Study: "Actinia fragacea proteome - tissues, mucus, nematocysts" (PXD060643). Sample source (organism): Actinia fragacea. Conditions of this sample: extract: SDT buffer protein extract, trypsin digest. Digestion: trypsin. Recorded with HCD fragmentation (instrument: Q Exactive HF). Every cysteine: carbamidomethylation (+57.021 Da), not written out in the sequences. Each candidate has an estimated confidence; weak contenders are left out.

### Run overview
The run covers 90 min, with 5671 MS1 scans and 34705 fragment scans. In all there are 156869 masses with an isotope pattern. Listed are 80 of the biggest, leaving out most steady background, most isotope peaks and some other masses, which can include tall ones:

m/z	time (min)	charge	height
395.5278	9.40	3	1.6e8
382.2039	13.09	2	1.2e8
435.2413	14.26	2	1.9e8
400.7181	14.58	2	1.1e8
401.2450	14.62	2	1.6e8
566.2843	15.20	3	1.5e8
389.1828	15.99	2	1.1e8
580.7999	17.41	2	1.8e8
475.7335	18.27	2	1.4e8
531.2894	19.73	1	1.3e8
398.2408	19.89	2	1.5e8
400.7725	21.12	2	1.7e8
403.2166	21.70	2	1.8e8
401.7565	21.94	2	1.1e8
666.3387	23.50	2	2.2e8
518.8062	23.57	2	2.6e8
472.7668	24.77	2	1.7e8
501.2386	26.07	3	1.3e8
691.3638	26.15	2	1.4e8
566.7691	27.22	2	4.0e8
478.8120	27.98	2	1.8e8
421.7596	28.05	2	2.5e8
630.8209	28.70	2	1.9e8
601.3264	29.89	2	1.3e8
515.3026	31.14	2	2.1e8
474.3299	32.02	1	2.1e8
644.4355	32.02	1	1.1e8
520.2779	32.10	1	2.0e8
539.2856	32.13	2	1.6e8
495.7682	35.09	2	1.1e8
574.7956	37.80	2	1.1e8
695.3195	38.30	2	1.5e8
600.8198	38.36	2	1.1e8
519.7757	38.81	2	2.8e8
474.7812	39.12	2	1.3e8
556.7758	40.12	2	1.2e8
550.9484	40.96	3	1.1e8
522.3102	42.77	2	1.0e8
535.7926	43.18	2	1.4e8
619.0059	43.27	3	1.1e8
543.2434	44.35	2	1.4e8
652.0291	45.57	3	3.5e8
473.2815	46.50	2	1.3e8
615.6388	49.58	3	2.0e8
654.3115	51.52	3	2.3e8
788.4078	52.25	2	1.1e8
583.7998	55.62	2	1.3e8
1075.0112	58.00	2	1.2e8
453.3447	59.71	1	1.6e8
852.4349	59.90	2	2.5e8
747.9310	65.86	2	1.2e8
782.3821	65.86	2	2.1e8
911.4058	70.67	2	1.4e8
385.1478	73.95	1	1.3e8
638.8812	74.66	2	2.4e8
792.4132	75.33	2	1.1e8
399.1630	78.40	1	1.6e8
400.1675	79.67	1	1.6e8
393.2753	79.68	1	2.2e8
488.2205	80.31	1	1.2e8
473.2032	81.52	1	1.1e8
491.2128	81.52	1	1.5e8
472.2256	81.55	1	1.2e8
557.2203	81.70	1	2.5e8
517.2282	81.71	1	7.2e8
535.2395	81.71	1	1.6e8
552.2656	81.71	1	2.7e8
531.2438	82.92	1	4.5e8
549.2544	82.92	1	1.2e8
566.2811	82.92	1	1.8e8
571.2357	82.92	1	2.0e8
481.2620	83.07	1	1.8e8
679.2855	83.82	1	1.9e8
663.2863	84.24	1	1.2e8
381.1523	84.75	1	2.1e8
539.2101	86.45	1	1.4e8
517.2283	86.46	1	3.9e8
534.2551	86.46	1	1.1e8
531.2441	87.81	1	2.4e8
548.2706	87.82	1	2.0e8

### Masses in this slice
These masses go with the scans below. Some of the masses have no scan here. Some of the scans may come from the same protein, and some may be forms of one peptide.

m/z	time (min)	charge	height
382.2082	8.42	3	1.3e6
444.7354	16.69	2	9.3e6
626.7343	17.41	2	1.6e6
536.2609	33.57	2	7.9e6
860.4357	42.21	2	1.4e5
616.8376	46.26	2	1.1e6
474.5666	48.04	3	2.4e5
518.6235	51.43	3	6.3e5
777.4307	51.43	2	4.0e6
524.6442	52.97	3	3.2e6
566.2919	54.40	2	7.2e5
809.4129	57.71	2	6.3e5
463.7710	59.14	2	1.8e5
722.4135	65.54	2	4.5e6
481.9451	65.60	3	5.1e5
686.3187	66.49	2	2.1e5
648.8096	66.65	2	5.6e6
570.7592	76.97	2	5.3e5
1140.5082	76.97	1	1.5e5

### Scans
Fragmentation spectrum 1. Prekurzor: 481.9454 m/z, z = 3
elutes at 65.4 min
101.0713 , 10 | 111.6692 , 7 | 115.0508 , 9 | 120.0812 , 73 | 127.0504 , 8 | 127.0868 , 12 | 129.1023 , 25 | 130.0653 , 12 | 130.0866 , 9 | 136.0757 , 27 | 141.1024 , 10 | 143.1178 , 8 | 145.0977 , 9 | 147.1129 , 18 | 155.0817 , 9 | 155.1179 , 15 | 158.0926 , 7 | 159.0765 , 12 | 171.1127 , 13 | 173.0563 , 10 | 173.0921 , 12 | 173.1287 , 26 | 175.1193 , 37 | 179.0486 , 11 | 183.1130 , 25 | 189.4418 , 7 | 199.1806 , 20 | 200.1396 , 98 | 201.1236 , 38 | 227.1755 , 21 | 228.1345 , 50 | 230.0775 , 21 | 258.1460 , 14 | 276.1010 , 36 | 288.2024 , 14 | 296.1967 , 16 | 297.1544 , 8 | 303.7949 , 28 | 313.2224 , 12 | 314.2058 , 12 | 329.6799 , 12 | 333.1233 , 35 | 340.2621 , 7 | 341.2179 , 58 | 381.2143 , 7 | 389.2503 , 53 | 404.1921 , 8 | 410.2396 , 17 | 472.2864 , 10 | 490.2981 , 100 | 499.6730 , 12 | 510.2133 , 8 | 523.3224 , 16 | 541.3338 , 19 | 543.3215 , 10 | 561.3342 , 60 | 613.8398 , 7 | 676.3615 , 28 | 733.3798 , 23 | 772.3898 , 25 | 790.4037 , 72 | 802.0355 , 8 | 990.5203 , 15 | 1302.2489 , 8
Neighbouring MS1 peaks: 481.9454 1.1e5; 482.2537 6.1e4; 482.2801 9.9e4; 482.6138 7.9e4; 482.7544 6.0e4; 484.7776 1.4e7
Fragment assignments: int(GG) = 115.0508 | int(LG-28) = 143.1178 | int(AT-28) = 145.0977 | int(AT-18) = 155.0817 | y1-17 = 158.0926 | int(LG) = 171.1127 | int(GD) = 173.0563 | int(AT) = 173.0921 | int(LS-28) = 173.1287 | y1 = 175.1193 | int(LS-18) = 183.1130 | int(LL-28) = 199.1806 | a2 = 200.1396 | int(LS) = 201.1236 | int(LL) = 227.1755 | b2 = 228.1345 | int(GGD) = 230.0775 | int(SLG) = 258.1460 | y2 = 288.2024 | int(LLS-18) = 296.1967 | a3 = 313.2224 | int(LLS) = 314.2058 | y6-18(2+) = 329.6799 | b3 = 341.2179 | y3 = 389.2503 | y4-18 = 472.2864 | y4 = 490.2981 | b5-18 = 523.3224 | b5 = 541.3338 | y5-18 = 543.3215 | y5 = 561.3342 | y6 = 676.3615 | y7 = 733.3798 | y8-18 = 772.3898 | y8 = 790.4037 | y10 = 990.5203
Sequence: NLLLSLGGDATTLR
Conf.: 99%

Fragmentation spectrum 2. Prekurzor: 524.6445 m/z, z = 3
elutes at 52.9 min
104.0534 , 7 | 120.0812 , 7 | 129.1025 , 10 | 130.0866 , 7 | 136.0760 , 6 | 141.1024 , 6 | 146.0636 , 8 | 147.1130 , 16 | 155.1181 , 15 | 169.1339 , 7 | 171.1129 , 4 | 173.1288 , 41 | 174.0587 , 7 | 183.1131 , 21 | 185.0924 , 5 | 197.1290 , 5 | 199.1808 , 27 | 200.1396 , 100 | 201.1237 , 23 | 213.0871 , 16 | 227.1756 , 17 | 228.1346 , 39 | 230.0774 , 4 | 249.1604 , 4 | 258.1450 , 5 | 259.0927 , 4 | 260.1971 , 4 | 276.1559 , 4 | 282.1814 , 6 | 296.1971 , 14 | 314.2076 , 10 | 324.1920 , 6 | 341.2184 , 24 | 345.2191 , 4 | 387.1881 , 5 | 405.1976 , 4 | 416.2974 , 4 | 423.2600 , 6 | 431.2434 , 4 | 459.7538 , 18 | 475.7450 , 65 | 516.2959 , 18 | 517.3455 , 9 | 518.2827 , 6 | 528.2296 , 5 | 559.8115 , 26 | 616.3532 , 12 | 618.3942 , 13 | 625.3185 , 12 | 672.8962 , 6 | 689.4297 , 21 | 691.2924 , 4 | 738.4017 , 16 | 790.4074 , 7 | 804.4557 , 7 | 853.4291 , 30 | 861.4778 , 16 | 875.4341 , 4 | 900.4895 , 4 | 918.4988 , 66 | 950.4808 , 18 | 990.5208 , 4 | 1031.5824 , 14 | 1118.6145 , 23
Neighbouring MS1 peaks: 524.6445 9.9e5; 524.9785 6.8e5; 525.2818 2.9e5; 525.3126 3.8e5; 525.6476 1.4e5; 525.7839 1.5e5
Against scan 1, this peptide measures about 128.10 Da heavier. Recurring here: scan 1's b2 and b3. Shifted by that mass: scan 1's y2 to 416.2974 (y3 here), y3 to 517.3455 (y4 here), y4 to 618.3942 (y5 here), y5 to 689.4297 (y6 here), y6 to 804.4557 (y7 here).
Fragment assignments: y1-18 = 129.1025 | y1-17 = 130.0866 | y1 = 147.1130 | int(LG) = 171.1129 | int(LS-28) = 173.1288 | int(LS-18) = 183.1131 | int(LL-28) = 199.1808 | a2 = 200.1396 | int(LS) = 201.1237 | int(LL) = 227.1756 | b2 = 228.1346 | int(GGD) = 230.0774 | int(SLG) = 258.1450 | int(LLS-18) = 296.1971 | int(LLS) = 314.2076 | b3-17 = 324.1920 | b3 = 341.2184 | y6(2+) = 345.2191 | y3 = 416.2974 | y8(2+) = 431.2434 | y9(2+) = 459.7538 | y10(2+) = 516.2959 | y4 = 517.3455 | y11(2+) = 559.8115 | y12(2+) = 616.3532 | y5 = 618.3942 | y13(2+) = 672.8962 | y6 = 689.4297 | y7 = 804.4557 | y8 = 861.4778 | y9-18 = 900.4895 | y9 = 918.4988 | y10 = 1031.5824 | y11 = 1118.6145
Sequence: NLLLSLGGDATTLRK
Conf.: 99%

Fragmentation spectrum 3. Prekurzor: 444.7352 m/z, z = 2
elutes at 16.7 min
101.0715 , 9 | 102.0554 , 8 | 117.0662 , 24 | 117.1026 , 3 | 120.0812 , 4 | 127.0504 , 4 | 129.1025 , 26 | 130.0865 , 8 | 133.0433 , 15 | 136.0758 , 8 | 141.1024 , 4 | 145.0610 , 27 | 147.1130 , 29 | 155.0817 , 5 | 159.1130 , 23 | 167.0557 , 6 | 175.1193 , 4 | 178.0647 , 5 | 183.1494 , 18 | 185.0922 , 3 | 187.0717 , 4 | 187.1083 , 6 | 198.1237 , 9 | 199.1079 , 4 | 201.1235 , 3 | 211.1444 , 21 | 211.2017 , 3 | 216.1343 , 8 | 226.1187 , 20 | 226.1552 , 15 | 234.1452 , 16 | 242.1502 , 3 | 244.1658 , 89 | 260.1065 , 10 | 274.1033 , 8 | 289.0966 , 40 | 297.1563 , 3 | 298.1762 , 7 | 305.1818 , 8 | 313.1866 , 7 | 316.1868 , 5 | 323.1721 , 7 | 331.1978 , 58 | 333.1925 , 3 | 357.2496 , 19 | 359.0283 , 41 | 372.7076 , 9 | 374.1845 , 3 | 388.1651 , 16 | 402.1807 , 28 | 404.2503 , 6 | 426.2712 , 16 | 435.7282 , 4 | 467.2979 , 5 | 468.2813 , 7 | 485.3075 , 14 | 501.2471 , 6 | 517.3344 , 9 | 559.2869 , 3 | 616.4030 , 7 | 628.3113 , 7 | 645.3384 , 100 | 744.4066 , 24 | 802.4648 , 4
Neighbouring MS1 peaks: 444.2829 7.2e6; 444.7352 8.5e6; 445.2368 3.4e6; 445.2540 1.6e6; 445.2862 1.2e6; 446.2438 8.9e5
Fragment assignments: imm(Q) = 101.0715 | a2 = 117.0662 | b2-18 = 127.0504 | y1-18 = 129.1025 | y1-17 = 130.0865 | imm(C(cam)) = 133.0433 | b2 = 145.0610 | y1 = 147.1130 | int(SV-28) = 159.1130 | int(LP-28) = 183.1494 | int(SV) = 187.1083 | int(LP) = 211.1444 | a3 = 216.1343 | b3-18 = 226.1187 | y2-18 = 226.1552 | int(QL) = 242.1502 | y2 = 244.1658 | int(VC) = 260.1065 | int(CQ) = 289.0966 | y5(2+) = 323.1721 | y3 = 357.2496 | y6(2+) = 372.7076 | int(VCQ) = 388.1651 | int(CQL) = 402.1807 | parent-18(2+) = 435.7282 | y4-18 = 467.2979 | y4-17 = 468.2813 | y4 = 485.3075 | int(VCQL) = 501.2471 | y5-17 = 628.3113 | y5 = 645.3384 | y6 = 744.4066
Sequence: GSVCQLPK
Conf.: 99%

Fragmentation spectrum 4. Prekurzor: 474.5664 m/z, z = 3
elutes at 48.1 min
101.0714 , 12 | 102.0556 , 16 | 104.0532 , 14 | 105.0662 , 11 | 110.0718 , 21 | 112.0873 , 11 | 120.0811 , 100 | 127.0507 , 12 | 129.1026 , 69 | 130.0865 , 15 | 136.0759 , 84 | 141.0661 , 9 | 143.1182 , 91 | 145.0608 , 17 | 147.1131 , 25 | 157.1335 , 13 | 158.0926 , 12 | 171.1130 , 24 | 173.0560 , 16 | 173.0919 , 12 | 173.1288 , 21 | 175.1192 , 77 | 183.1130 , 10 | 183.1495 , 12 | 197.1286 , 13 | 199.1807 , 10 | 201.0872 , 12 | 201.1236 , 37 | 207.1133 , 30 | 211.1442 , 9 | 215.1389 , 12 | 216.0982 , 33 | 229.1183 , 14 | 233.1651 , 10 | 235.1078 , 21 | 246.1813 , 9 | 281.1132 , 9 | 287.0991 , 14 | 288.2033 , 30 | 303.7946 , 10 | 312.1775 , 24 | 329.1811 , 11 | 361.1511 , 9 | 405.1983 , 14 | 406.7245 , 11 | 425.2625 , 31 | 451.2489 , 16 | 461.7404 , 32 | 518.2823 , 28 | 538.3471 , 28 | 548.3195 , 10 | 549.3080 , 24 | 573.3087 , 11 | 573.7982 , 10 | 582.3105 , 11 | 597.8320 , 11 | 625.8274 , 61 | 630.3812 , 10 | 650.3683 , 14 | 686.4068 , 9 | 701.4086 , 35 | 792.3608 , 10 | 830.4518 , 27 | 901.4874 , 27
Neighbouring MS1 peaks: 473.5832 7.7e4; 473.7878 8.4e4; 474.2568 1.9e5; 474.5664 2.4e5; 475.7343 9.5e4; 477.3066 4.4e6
Fragment assignments: imm(E) = 102.0556 | imm(H) = 110.0718 | imm(R-17) = 112.0873 | imm(Y) = 136.0759 | a2 = 145.0608 | y1-17 = 158.0926 | b2 = 173.0560 | y1 = 175.1192 | b3 = 287.0991 | y2 = 312.1775 | y6-18(2+) = 406.7245 | y3 = 425.2625 | y7(2+) = 451.2489 | y4 = 538.3471 | y5 = 701.4086 | y6 = 830.4518 | y7 = 901.4874
Sequence: DGNAYAEYLLHR
Conf.: 99%

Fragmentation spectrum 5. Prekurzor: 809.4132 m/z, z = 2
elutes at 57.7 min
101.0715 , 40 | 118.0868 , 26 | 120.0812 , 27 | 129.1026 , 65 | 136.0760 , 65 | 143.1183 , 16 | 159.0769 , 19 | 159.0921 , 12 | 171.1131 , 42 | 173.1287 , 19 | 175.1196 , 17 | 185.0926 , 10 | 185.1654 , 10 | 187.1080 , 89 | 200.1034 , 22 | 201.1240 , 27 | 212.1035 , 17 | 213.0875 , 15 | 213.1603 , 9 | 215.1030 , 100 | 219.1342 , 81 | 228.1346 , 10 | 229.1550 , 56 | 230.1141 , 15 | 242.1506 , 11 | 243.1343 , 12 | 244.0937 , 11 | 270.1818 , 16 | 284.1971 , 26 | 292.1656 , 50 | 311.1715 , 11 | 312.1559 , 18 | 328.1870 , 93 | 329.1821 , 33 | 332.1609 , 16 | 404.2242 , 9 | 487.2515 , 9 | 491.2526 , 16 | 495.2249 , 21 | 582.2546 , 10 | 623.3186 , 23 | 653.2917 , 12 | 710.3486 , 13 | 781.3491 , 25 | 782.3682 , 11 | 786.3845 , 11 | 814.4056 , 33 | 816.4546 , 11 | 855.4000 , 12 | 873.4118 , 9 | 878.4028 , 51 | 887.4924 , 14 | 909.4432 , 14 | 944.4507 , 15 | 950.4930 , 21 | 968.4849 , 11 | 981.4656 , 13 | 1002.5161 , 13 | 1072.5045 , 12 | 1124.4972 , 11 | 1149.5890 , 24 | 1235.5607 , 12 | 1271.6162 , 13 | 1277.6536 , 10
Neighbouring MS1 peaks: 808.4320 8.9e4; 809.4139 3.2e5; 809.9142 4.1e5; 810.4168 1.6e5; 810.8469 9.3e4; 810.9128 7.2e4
Fragment assignments: imm(Q) = 101.0715 | y1 = 118.0868 | imm(F) = 120.0812 | imm(Y) = 136.0760 | a2 = 187.1080 | y2-18 = 201.1240 | b2 = 215.1030 | y2 = 219.1342 | b3 = 328.1870 | y3-18 = 329.1821 | int(PSF) = 332.1609 | y5-18 = 487.2515 | b4 = 491.2526 | int(PSFY) = 495.2249 | int(PSFYS) = 582.2546 | int(PSFYSA) = 653.2917 | b8 = 950.4930 | y9-18 = 981.4656 | b11 = 1271.6162
Sequence: DVIYKPSFYSAQTV
Conf.: 99%

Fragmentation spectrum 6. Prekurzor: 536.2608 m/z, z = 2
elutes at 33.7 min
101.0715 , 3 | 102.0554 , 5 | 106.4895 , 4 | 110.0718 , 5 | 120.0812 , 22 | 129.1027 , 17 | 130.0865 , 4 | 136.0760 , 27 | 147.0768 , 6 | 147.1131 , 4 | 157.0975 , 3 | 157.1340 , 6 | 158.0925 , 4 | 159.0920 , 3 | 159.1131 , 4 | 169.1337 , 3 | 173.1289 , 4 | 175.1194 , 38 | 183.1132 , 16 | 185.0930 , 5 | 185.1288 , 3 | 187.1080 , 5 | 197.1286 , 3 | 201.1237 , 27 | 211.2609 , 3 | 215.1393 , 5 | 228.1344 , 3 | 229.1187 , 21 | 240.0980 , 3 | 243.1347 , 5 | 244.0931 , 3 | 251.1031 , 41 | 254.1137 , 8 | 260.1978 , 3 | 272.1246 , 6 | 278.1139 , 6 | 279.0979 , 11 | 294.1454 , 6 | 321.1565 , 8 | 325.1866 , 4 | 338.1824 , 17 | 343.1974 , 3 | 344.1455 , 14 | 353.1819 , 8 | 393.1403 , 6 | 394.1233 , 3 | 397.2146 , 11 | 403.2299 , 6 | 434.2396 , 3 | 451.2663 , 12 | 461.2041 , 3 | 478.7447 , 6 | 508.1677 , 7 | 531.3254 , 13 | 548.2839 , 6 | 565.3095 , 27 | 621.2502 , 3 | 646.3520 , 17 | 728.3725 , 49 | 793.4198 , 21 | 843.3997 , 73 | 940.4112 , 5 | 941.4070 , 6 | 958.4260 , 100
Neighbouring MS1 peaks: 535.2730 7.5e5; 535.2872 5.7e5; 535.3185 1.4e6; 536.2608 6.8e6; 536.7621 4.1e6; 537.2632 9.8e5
Fragment assignments: imm(Y) = 136.0760 | y1-17 = 158.0925 | y1 = 175.1194 | a2 = 201.1237 | int(NI) = 228.1344 | b2 = 229.1187 | int(DY-28) = 251.1031 | int(YN) = 278.1139 | int(DY) = 279.0979 | y2-17 = 321.1565 | y2 = 338.1824 | b3 = 344.1455 | int(DYN) = 393.1403 | int(DDY) = 394.1233 | y3-17 = 434.2396 | y3 = 451.2663 | int(DDYN) = 508.1677 | y4-17 = 548.2839 | y4 = 565.3095 | b5 = 621.2502 | y5 = 728.3725 | y6 = 843.3997 | y7-18 = 940.4112 | y7-17 = 941.4070 | y7 = 958.4260
Sequence: IDDYNIYR
Conf.: 99%

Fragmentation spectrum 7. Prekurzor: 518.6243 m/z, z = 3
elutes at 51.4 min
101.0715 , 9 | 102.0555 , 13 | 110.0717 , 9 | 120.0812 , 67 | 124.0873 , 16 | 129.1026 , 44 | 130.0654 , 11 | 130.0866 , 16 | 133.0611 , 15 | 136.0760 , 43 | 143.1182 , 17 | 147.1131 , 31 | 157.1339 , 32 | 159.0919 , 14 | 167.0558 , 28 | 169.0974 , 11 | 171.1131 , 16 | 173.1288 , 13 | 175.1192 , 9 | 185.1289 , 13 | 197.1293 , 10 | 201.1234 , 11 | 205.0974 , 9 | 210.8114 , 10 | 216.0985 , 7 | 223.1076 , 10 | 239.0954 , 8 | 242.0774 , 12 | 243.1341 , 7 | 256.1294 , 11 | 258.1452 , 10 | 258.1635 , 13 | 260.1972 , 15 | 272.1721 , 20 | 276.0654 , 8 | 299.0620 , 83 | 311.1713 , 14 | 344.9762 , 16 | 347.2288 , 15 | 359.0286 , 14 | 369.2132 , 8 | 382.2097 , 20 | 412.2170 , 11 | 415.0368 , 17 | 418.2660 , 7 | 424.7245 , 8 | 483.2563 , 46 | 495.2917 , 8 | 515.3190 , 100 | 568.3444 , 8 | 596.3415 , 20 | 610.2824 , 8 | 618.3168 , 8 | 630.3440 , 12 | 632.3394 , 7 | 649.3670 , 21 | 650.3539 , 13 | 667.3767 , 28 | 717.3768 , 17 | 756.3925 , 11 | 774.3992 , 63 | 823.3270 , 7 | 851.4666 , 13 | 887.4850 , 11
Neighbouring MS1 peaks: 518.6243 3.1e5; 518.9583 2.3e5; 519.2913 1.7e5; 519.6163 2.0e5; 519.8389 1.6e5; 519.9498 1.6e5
Fragment assignments: y1-18 = 129.1026 | y1-17 = 130.0866 | y1 = 147.1131 | a2 = 171.1131 | y4-17(2+) = 201.1234 | int(PAS) = 256.1294 | int(LGS) = 258.1452 | y5(2+) = 258.1635 | y2 = 260.1972 | int(PVN) = 311.1713 | y3 = 347.2288 | int(PASL) = 369.2132 | int(PVNA) = 382.2097 | b4 = 412.2170 | y4 = 418.2660 | b5 = 483.2563 | int(PVNAL) = 495.2917 | y5 = 515.3190 | a6 = 568.3444 | b6 = 596.3415 | y6 = 630.3440 | b7-18 = 649.3670 | b7-17 = 650.3539 | b7 = 667.3767 | y7 = 717.3768 | y8-18 = 756.3925 | y8 = 774.3992 | y9 = 887.4850
Sequence: TPVNALALGSDPASLK
Conf.: 99%

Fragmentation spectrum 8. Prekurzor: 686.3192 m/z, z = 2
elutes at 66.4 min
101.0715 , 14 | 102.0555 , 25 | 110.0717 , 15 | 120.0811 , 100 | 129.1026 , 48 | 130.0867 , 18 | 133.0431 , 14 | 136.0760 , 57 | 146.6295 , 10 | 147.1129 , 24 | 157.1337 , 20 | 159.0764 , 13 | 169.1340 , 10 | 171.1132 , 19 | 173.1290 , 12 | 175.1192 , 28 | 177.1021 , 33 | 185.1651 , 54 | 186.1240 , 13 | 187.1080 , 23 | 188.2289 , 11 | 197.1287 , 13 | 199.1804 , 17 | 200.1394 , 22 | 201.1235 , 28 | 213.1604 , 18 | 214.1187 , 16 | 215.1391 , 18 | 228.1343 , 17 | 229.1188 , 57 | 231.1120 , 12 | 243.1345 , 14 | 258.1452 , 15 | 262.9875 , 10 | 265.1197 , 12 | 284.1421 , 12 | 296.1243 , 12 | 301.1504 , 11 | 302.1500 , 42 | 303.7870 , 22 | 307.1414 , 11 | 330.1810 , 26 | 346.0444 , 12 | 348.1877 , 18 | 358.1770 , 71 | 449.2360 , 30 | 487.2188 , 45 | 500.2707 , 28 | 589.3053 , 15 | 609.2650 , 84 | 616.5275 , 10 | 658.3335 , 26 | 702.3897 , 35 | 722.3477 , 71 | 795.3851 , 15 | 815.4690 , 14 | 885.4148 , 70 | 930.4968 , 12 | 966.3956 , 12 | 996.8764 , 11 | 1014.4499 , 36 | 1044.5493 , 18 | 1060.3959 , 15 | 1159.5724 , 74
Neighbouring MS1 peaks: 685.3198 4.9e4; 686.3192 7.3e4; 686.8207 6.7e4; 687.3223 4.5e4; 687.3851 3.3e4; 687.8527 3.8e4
Fragment assignments: imm(Q) = 101.0715 | imm(E) = 102.0555 | imm(F) = 120.0811 | y1-18 = 129.1026 | y1-17 = 130.0867 | imm(C(cam)) = 133.0431 | imm(Y) = 136.0760 | y1 = 147.1129 | a2 = 231.1120 | a3 = 330.1810 | y3 = 348.1877 | b3 = 358.1770 | y4 = 449.2360 | b4 = 487.2188 | y5 = 609.2650 | y6 = 722.3477 | y7 = 885.4148 | y8 = 1014.4499
Sequence: [-17.0265]-QFVEYLCTNSK
Conf.: 99%

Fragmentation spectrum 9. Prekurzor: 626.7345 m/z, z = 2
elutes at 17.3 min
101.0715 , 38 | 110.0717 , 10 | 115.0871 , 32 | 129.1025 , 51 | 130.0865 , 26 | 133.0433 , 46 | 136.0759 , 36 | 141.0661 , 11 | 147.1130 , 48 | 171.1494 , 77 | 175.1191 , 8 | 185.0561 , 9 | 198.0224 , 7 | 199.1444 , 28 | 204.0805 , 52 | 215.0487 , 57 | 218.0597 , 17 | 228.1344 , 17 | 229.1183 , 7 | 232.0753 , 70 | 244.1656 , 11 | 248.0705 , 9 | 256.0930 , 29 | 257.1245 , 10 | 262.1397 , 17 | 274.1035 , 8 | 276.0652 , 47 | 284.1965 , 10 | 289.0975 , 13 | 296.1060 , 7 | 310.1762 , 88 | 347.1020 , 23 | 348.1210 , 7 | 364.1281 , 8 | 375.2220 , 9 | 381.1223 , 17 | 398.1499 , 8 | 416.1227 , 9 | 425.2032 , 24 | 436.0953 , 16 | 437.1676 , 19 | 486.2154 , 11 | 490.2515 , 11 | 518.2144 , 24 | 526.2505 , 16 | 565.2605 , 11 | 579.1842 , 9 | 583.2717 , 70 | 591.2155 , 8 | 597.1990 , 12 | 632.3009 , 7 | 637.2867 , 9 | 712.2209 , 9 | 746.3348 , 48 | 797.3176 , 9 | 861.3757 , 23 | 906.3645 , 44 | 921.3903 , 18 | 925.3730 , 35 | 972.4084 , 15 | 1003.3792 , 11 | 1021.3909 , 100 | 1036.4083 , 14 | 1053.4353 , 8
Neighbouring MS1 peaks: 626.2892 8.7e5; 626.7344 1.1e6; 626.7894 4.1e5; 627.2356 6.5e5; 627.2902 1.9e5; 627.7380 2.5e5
Fragment assignments: y1-18 = 129.1025 | y1-17 = 130.0865 | imm(C(cam)) = 133.0433 | imm(Y) = 136.0759 | y1 = 147.1130 | a2 = 204.0805 | b2 = 232.0753 | int(CD-28) = 248.0705 | int(GTD-18) = 256.0930 | int(GTD) = 274.1035 | int(CD) = 276.0652 | y2 = 310.1762 | b3 = 347.1020 | int(CYG) = 381.1223 | y3 = 425.2032 | int(CDC) = 436.0953 | int(YGTD) = 437.1676 | y4 = 526.2505 | y5-18 = 565.2605 | y5 = 583.2717 | y9(2+) = 591.2155 | y6 = 746.3348 | y7 = 906.3645 | y8-18 = 1003.3792 | y8 = 1021.3909
Sequence: ACDCYGTDYK
Conf.: 99%

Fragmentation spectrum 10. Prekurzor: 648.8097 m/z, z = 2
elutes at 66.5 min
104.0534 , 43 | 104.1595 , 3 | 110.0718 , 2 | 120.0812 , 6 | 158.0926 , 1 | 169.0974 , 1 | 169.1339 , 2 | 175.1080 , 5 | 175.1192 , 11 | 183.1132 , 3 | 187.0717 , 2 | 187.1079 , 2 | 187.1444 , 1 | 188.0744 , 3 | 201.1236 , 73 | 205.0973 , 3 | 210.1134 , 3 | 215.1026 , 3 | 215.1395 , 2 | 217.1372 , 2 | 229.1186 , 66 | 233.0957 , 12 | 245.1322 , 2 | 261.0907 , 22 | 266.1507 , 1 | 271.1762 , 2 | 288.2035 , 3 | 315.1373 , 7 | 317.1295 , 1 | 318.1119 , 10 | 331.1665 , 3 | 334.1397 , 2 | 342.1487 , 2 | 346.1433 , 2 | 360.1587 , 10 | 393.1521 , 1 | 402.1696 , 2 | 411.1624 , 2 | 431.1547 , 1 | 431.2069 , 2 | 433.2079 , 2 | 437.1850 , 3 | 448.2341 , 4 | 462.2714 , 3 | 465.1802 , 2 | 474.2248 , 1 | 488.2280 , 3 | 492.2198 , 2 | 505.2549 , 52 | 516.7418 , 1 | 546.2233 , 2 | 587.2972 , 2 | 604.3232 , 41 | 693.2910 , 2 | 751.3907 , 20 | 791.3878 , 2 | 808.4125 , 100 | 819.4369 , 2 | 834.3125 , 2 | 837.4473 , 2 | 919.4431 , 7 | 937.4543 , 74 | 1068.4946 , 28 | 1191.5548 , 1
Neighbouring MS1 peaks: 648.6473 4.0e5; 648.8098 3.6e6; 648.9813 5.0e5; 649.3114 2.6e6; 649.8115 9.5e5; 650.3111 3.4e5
Fragment assignments: imm(M) = 104.0534 | imm(F) = 120.0812 | y1-17 = 158.0926 | y1 = 175.1192 | int(EG) = 187.0717 | a2 = 201.1236 | int(GF) = 205.0973 | int(LM-28) = 217.1372 | b2 = 229.1186 | int(ME-28) = 233.0957 | int(LM) = 245.1322 | int(ME) = 261.0907 | y2-17 = 271.1762 | y2 = 288.2035 | int(VGC) = 317.1295 | int(MEG) = 318.1119 | int(EGF) = 334.1397 | b3-18 = 342.1487 | b3 = 360.1587 | y3-17 = 431.2069 | int(EGFV) = 433.2079 | y3 = 448.2341 | int(MEGF) = 465.1802 | y4-17 = 488.2280 | y4 = 505.2549 | b5 = 546.2233 | y5-17 = 587.2972 | y5 = 604.3232 | b6 = 693.2910 | y6 = 751.3907 | y7-17 = 791.3878 | y7 = 808.4125 | y8-18 = 919.4431 | y8 = 937.4543 | y9 = 1068.4946
Sequence: DLMEGFVGCIR
Conf.: 99%

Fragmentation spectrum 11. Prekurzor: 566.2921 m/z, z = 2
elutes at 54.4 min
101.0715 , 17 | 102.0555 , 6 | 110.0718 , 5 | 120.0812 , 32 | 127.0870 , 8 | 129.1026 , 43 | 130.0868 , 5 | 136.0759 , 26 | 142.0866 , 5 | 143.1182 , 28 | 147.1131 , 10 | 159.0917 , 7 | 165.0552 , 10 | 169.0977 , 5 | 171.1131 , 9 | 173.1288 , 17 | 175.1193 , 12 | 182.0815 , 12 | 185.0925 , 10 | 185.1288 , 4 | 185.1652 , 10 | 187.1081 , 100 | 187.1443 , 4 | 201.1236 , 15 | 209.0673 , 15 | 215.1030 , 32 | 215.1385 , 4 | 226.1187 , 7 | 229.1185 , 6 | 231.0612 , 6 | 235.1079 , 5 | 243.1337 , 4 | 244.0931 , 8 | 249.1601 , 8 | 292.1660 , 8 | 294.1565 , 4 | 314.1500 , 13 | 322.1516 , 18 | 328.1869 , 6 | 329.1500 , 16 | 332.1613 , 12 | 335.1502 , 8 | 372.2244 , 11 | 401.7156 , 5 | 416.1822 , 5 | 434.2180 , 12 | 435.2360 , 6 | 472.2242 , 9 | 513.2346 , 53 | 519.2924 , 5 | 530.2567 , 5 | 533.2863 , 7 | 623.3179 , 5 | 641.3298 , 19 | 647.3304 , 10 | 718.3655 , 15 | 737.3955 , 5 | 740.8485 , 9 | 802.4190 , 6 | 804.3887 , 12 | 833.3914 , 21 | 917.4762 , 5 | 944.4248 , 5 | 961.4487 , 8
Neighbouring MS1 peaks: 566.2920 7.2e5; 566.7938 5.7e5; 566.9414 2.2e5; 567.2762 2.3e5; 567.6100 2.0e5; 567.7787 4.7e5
Fragment assignments: imm(F) = 120.0812 | imm(Y) = 136.0759 | y1 = 182.0815 | a2 = 187.1081 | b2 = 215.1030 | int(PSF-18) = 314.1500 | b3 = 328.1869 | y2 = 329.1500 | int(PSF) = 332.1613 | y3 = 416.1822 | y4 = 513.2346 | y5-18 = 623.3179 | y5 = 641.3298 | y6 = 804.3887 | y7 = 917.4762
Sequence: DVIYKPSFY
Conf.: 99%

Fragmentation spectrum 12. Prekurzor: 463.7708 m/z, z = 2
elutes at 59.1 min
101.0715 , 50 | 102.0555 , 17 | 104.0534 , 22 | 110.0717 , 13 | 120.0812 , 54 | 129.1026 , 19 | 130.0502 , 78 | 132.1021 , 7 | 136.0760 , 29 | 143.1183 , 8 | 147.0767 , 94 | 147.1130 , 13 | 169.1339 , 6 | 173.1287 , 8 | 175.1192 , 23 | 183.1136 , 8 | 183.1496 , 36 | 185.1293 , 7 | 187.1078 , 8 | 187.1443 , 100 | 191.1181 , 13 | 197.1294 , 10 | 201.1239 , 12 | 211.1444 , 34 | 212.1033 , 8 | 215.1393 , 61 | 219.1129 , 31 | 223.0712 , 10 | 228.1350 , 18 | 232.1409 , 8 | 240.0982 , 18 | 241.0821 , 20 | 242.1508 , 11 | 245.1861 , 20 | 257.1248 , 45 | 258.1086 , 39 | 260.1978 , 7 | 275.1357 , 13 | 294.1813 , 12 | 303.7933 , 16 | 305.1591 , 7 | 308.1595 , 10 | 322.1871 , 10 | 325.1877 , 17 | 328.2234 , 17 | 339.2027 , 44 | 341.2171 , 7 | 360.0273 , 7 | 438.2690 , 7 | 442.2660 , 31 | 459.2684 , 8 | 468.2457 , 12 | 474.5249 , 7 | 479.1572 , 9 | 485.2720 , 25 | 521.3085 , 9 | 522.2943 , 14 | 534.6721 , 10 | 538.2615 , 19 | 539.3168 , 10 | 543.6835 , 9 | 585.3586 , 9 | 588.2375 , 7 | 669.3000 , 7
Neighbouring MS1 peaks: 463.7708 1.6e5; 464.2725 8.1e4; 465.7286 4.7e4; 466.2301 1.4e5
Fragment assignments: imm(Q) = 101.0715 | y1-17 = 130.0502 | y1 = 147.0767 | a2 = 187.1443 | b2-18 = 197.1294 | b2 = 215.1393 | y2-18 = 257.1248 | y2-17 = 258.1086 | y2 = 275.1357 | int(LNP) = 325.1877 | b3 = 328.2234 | int(PLQ) = 339.2027 | int(LLN) = 341.2171 | int(LLNP) = 438.2690 | b4 = 442.2660 | y4-17 = 468.2457 | y4 = 485.2720 | b5-18 = 521.3085 | b5-17 = 522.2943 | b5 = 539.3168
Sequence: TLLNPLQQ
Conf.: 99%

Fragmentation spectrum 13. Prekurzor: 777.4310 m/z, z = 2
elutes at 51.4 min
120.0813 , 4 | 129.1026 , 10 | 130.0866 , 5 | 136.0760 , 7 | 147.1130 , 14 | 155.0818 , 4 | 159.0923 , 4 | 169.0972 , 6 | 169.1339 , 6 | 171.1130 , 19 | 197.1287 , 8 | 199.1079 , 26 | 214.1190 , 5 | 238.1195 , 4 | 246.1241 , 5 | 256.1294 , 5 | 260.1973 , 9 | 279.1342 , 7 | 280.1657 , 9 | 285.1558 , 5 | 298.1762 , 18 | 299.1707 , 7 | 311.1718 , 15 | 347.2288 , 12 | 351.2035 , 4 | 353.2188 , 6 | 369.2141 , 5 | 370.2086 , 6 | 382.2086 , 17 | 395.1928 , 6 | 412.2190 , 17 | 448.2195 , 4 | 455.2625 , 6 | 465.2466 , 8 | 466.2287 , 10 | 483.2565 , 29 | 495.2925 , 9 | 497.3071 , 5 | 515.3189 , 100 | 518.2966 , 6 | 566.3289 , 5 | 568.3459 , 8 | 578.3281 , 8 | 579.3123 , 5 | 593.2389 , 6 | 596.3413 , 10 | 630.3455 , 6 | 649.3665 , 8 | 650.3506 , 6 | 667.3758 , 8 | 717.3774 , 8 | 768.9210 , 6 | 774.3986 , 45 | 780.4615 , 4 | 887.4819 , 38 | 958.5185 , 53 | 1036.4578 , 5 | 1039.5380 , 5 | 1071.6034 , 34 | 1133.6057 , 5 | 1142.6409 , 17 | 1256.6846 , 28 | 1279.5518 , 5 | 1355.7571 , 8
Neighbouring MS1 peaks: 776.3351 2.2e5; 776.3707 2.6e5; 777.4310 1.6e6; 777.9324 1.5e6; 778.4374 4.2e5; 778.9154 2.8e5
Same neutral mass as scan 7, in a different charge state and at about the same time. Shared peaks include that scan's y1, y2, y3, y5, y6, y7, y8 and y9.
Fragment assignments: y1-18 = 129.1026 | y1-17 = 130.0866 | y1 = 147.1130 | int(PA) = 169.0972 | int(PV-28) = 169.1339 | a2 = 171.1130 | int(PV) = 197.1287 | b2 = 199.1079 | int(VN) = 214.1190 | int(PAS-18) = 238.1195 | int(PAS) = 256.1294 | y2 = 260.1973 | b3-18 = 280.1657 | int(VNA) = 285.1558 | b3 = 298.1762 | int(NAL) = 299.1707 | int(PVN) = 311.1718 | y3 = 347.2288 | int(PASL) = 369.2141 | int(NALA) = 370.2086 | int(PVNA) = 382.2086 | b4-17 = 395.1928 | b4 = 412.2190 | a5 = 455.2625 | b5-18 = 465.2466 | b5-17 = 466.2287 | b5 = 483.2565 | int(PVNAL) = 495.2925 | y5-18 = 497.3071 | y5 = 515.3189 | int(PVNALA) = 566.3289 | a6 = 568.3459 | b6-18 = 578.3281 | b6-17 = 579.3123 | b6 = 596.3413 | y6 = 630.3455 | b7-18 = 649.3665 | b7-17 = 650.3506 | b7 = 667.3758 | y7 = 717.3774 | parent-17(2+) = 768.9210 | y8 = 774.3986 | b8 = 780.4615 | y9 = 887.4819 | y10 = 958.5185 | b11 = 1039.5380 | y11 = 1071.6034 | y12 = 1142.6409 | y13 = 1256.6846 | y14 = 1355.7571
Sequence: TPVNALALGSDPASLK
Conf.: 99%

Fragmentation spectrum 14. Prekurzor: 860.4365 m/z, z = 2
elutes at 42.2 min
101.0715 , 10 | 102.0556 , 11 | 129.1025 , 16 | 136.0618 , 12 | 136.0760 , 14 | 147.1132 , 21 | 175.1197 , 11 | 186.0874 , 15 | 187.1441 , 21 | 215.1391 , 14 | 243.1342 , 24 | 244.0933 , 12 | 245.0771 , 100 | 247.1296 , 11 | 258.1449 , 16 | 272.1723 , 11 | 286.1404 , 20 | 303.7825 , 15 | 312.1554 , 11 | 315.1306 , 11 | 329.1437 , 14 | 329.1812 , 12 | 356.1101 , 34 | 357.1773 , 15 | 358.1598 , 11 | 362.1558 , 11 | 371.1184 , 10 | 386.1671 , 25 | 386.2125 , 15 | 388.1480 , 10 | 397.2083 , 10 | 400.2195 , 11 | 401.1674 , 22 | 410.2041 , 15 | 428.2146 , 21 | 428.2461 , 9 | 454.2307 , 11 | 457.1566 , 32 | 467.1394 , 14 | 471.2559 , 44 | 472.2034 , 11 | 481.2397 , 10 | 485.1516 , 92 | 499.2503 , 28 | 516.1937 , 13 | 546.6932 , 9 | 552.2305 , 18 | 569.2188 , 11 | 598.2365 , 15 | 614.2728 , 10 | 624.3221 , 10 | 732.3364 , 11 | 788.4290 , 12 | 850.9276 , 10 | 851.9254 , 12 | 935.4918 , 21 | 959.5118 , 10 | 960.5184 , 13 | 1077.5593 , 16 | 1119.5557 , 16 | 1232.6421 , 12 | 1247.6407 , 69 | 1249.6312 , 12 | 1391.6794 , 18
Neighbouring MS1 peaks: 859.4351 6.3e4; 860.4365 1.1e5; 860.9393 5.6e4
Fragment assignments: imm(Q) = 101.0715 | y1 = 175.1197 | a2 = 187.1441 | b2 = 215.1391 | y2 = 272.1723 | b3-17 = 312.1554 | int(GSPS) = 329.1437 | b3 = 329.1812 | y3 = 386.2125 | y11(2+) = 624.3221 | y7 = 788.4290 | parent-17(2+) = 851.9254 | y8 = 935.4918 | y11 = 1247.6407 | y13 = 1391.6794
Sequence: TLNGSPSQFTTSINPR
Conf.: 99%

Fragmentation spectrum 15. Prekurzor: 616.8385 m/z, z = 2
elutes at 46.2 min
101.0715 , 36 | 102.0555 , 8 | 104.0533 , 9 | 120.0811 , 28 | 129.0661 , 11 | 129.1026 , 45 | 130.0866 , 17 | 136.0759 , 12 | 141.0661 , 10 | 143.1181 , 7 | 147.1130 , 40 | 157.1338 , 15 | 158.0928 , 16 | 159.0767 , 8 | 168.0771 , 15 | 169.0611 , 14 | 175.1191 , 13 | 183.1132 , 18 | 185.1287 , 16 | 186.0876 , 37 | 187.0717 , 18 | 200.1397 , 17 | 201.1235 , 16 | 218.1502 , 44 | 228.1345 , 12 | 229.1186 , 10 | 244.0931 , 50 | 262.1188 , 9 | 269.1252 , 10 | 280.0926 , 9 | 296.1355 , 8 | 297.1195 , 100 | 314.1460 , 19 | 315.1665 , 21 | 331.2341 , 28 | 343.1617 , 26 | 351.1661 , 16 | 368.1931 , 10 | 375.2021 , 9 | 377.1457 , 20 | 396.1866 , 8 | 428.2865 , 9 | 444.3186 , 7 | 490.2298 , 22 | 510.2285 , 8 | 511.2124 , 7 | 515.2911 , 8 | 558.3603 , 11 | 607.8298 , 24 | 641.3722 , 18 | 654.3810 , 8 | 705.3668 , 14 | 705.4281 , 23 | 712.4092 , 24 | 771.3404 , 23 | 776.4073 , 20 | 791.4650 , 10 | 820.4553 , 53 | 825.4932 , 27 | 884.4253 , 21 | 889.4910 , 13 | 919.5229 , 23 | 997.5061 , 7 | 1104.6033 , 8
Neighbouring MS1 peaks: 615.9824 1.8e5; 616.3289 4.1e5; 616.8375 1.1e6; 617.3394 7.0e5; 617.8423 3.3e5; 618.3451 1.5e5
Fragment assignments: a1 = 101.0715 | imm(F) = 120.0811 | y1-18 = 129.1026 | y1-17 = 130.0866 | y1 = 147.1130 | int(IA-28) = 157.1338 | a2 = 158.0928 | b2-18 = 168.0771 | b2-17 = 169.0611 | int(IA) = 185.1287 | b2 = 186.0876 | y2-18 = 200.1397 | y2-17 = 201.1235 | y2 = 218.1502 | int(QV) = 228.1345 | int(FN) = 262.1188 | b3-18 = 296.1355 | b3-17 = 297.1195 | b3 = 314.1460 | y3 = 331.2341 | int(QVD) = 343.1617 | int(FNI) = 375.2021 | int(DFN) = 377.1457 | b4-17 = 396.1866 | y4 = 444.3186 | int(QVDF) = 490.2298 | b5-18 = 510.2285 | b5-17 = 511.2124 | y9-18(2+) = 515.2911 | y5 = 558.3603 | parent-18(2+) = 607.8298 | y6 = 705.4281 | b7-18 = 771.3404 | y7 = 820.4553 | b8-18 = 884.4253 | y8 = 919.5229 | b9-18 = 997.5061 | y10 = 1104.6033
Sequence: QGQVDFNIIAK
Conf.: 99%

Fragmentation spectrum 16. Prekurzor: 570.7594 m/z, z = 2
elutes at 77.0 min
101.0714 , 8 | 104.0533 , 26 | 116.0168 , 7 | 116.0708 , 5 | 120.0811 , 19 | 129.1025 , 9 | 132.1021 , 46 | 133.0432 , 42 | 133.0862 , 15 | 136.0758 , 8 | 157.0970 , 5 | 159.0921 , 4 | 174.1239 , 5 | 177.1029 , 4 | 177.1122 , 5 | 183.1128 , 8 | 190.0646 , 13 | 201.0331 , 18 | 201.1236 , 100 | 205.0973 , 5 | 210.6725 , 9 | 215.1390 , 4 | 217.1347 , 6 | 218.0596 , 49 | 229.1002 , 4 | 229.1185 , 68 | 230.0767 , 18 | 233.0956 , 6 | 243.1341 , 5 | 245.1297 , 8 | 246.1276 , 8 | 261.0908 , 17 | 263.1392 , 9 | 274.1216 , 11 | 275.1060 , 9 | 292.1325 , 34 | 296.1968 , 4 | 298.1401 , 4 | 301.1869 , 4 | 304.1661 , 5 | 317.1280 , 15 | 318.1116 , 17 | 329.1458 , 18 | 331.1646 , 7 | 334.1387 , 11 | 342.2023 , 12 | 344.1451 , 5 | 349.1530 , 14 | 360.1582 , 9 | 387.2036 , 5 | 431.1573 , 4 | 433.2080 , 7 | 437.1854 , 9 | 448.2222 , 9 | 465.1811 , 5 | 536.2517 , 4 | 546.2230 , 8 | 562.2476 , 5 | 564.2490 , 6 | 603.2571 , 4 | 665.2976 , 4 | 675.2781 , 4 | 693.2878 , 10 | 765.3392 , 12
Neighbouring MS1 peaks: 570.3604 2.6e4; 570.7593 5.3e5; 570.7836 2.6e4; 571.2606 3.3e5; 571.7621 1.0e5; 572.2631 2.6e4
Compared with scan 10, this peptide measures about 156.10 Da lighter. Shared peaks include scan 10's b2, b3, b5 and b6. Shifted by that mass: scan 10's y2 to 132.1021 (y1 here), y3 to 292.1325 (y2 here), y4 to 349.1530 (y3 here), y5 to 448.2222 (y4 here).
Fragment assignments: imm(M) = 104.0533 | imm(F) = 120.0811 | int(VG-28) = 129.1025 | y1 = 132.1021 | imm(C(cam)) = 133.0432 | int(VG) = 157.0970 | int(GF-28) = 177.1029 | int(GC-28) = 190.0646 | a2 = 201.1236 | int(GF) = 205.0973 | int(LM-28) = 217.1347 | int(GC) = 218.0596 | b2 = 229.1185 | int(ME-28) = 233.0956 | int(LM) = 245.1297 | int(ME) = 261.0908 | y2-18 = 274.1216 | y2 = 292.1325 | int(GFV) = 304.1661 | int(VGC) = 317.1280 | int(MEG) = 318.1116 | int(EGF) = 334.1387 | y3 = 349.1530 | b3 = 360.1582 | int(EGFV) = 433.2080 | y4 = 448.2222 | int(MEGF) = 465.1811 | b5 = 546.2230 | parent-17(2+) = 562.2476 | a6 = 665.2976 | b6-18 = 675.2781 | b6 = 693.2878
Sequence: DLMEGFVGCI
Conf.: 99%

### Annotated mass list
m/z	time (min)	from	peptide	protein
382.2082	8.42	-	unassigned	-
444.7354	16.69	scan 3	GSVCQLPK	EGF and laminin G domain-containing protein-like (A0A6P8HRT5)
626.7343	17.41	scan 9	ACDCYGTDYK	EGF and laminin G domain-containing protein-like (A0A6P8HRT5)
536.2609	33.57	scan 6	IDDYNIYR	EGF and laminin G domain-containing protein-like (A0A6P8HRT5)
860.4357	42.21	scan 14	TLNGSPSQFTTSINPR	EGF and laminin G domain-containing protein-like (A0A6P8HRT5)
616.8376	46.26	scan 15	QGQVDFNIIAK	Adenosine deaminase (A0A6P8HN78)
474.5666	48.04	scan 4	DGNAYAEYLLHR	EGF and laminin G domain-containing protein-like (A0A6P8HRT5)
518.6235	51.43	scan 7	TPVNALALGSDPASLK	Talin-2-like (A0A6P8IU60)
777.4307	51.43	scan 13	TPVNALALGSDPASLK	Talin-2-like (A0A6P8IU60)
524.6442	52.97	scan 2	NLLLSLGGDATTLRK	EGF and laminin G domain-containing protein-like (A0A6P8HRT5)
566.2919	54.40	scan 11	DVIYKPSFY	EGF and laminin G domain-containing protein-like (A0A6P8HRT5)
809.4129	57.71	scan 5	DVIYKPSFYSAQTV	EGF and laminin G domain-containing protein-like (A0A6P8HRT5)
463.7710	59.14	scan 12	TLLNPLQQ	EGF and laminin G domain-containing protein-like (A0A6P8HRT5)
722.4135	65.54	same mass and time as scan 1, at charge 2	NLLLSLGGDATTLR	EGF and laminin G domain-containing protein-like (A0A6P8HRT5)
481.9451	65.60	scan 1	NLLLSLGGDATTLR	EGF and laminin G domain-containing protein-like (A0A6P8HRT5)
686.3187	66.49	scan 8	[-17.0265]-QFVEYLCTNSK	EGF and laminin G domain-containing protein-like (A0A6P8HRT5)
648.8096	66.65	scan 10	DLMEGFVGCIR	EGF and laminin G domain-containing protein-like (A0A6P8HRT5)
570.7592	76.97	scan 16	DLMEGFVGCI	EGF and laminin G domain-containing protein-like (A0A6P8HRT5)
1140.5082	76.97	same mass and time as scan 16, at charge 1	DLMEGFVGCI	EGF and laminin G domain-containing protein-like (A0A6P8HRT5)

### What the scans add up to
- Scans 1, 2, 3, 4, 5, 6, 8, 9, 10, 11, 12, 14 and 16: 13 peptides of EGF and laminin G domain-containing protein-like (LOC116295432, A0A6P8HRT5, Actinia tenebrosa). These scans cover residues 29-40, 189-203, 220-235, 402-419, 502-515, 524-534, 755-762, 780-790 and 832-839 of its 1158 residues.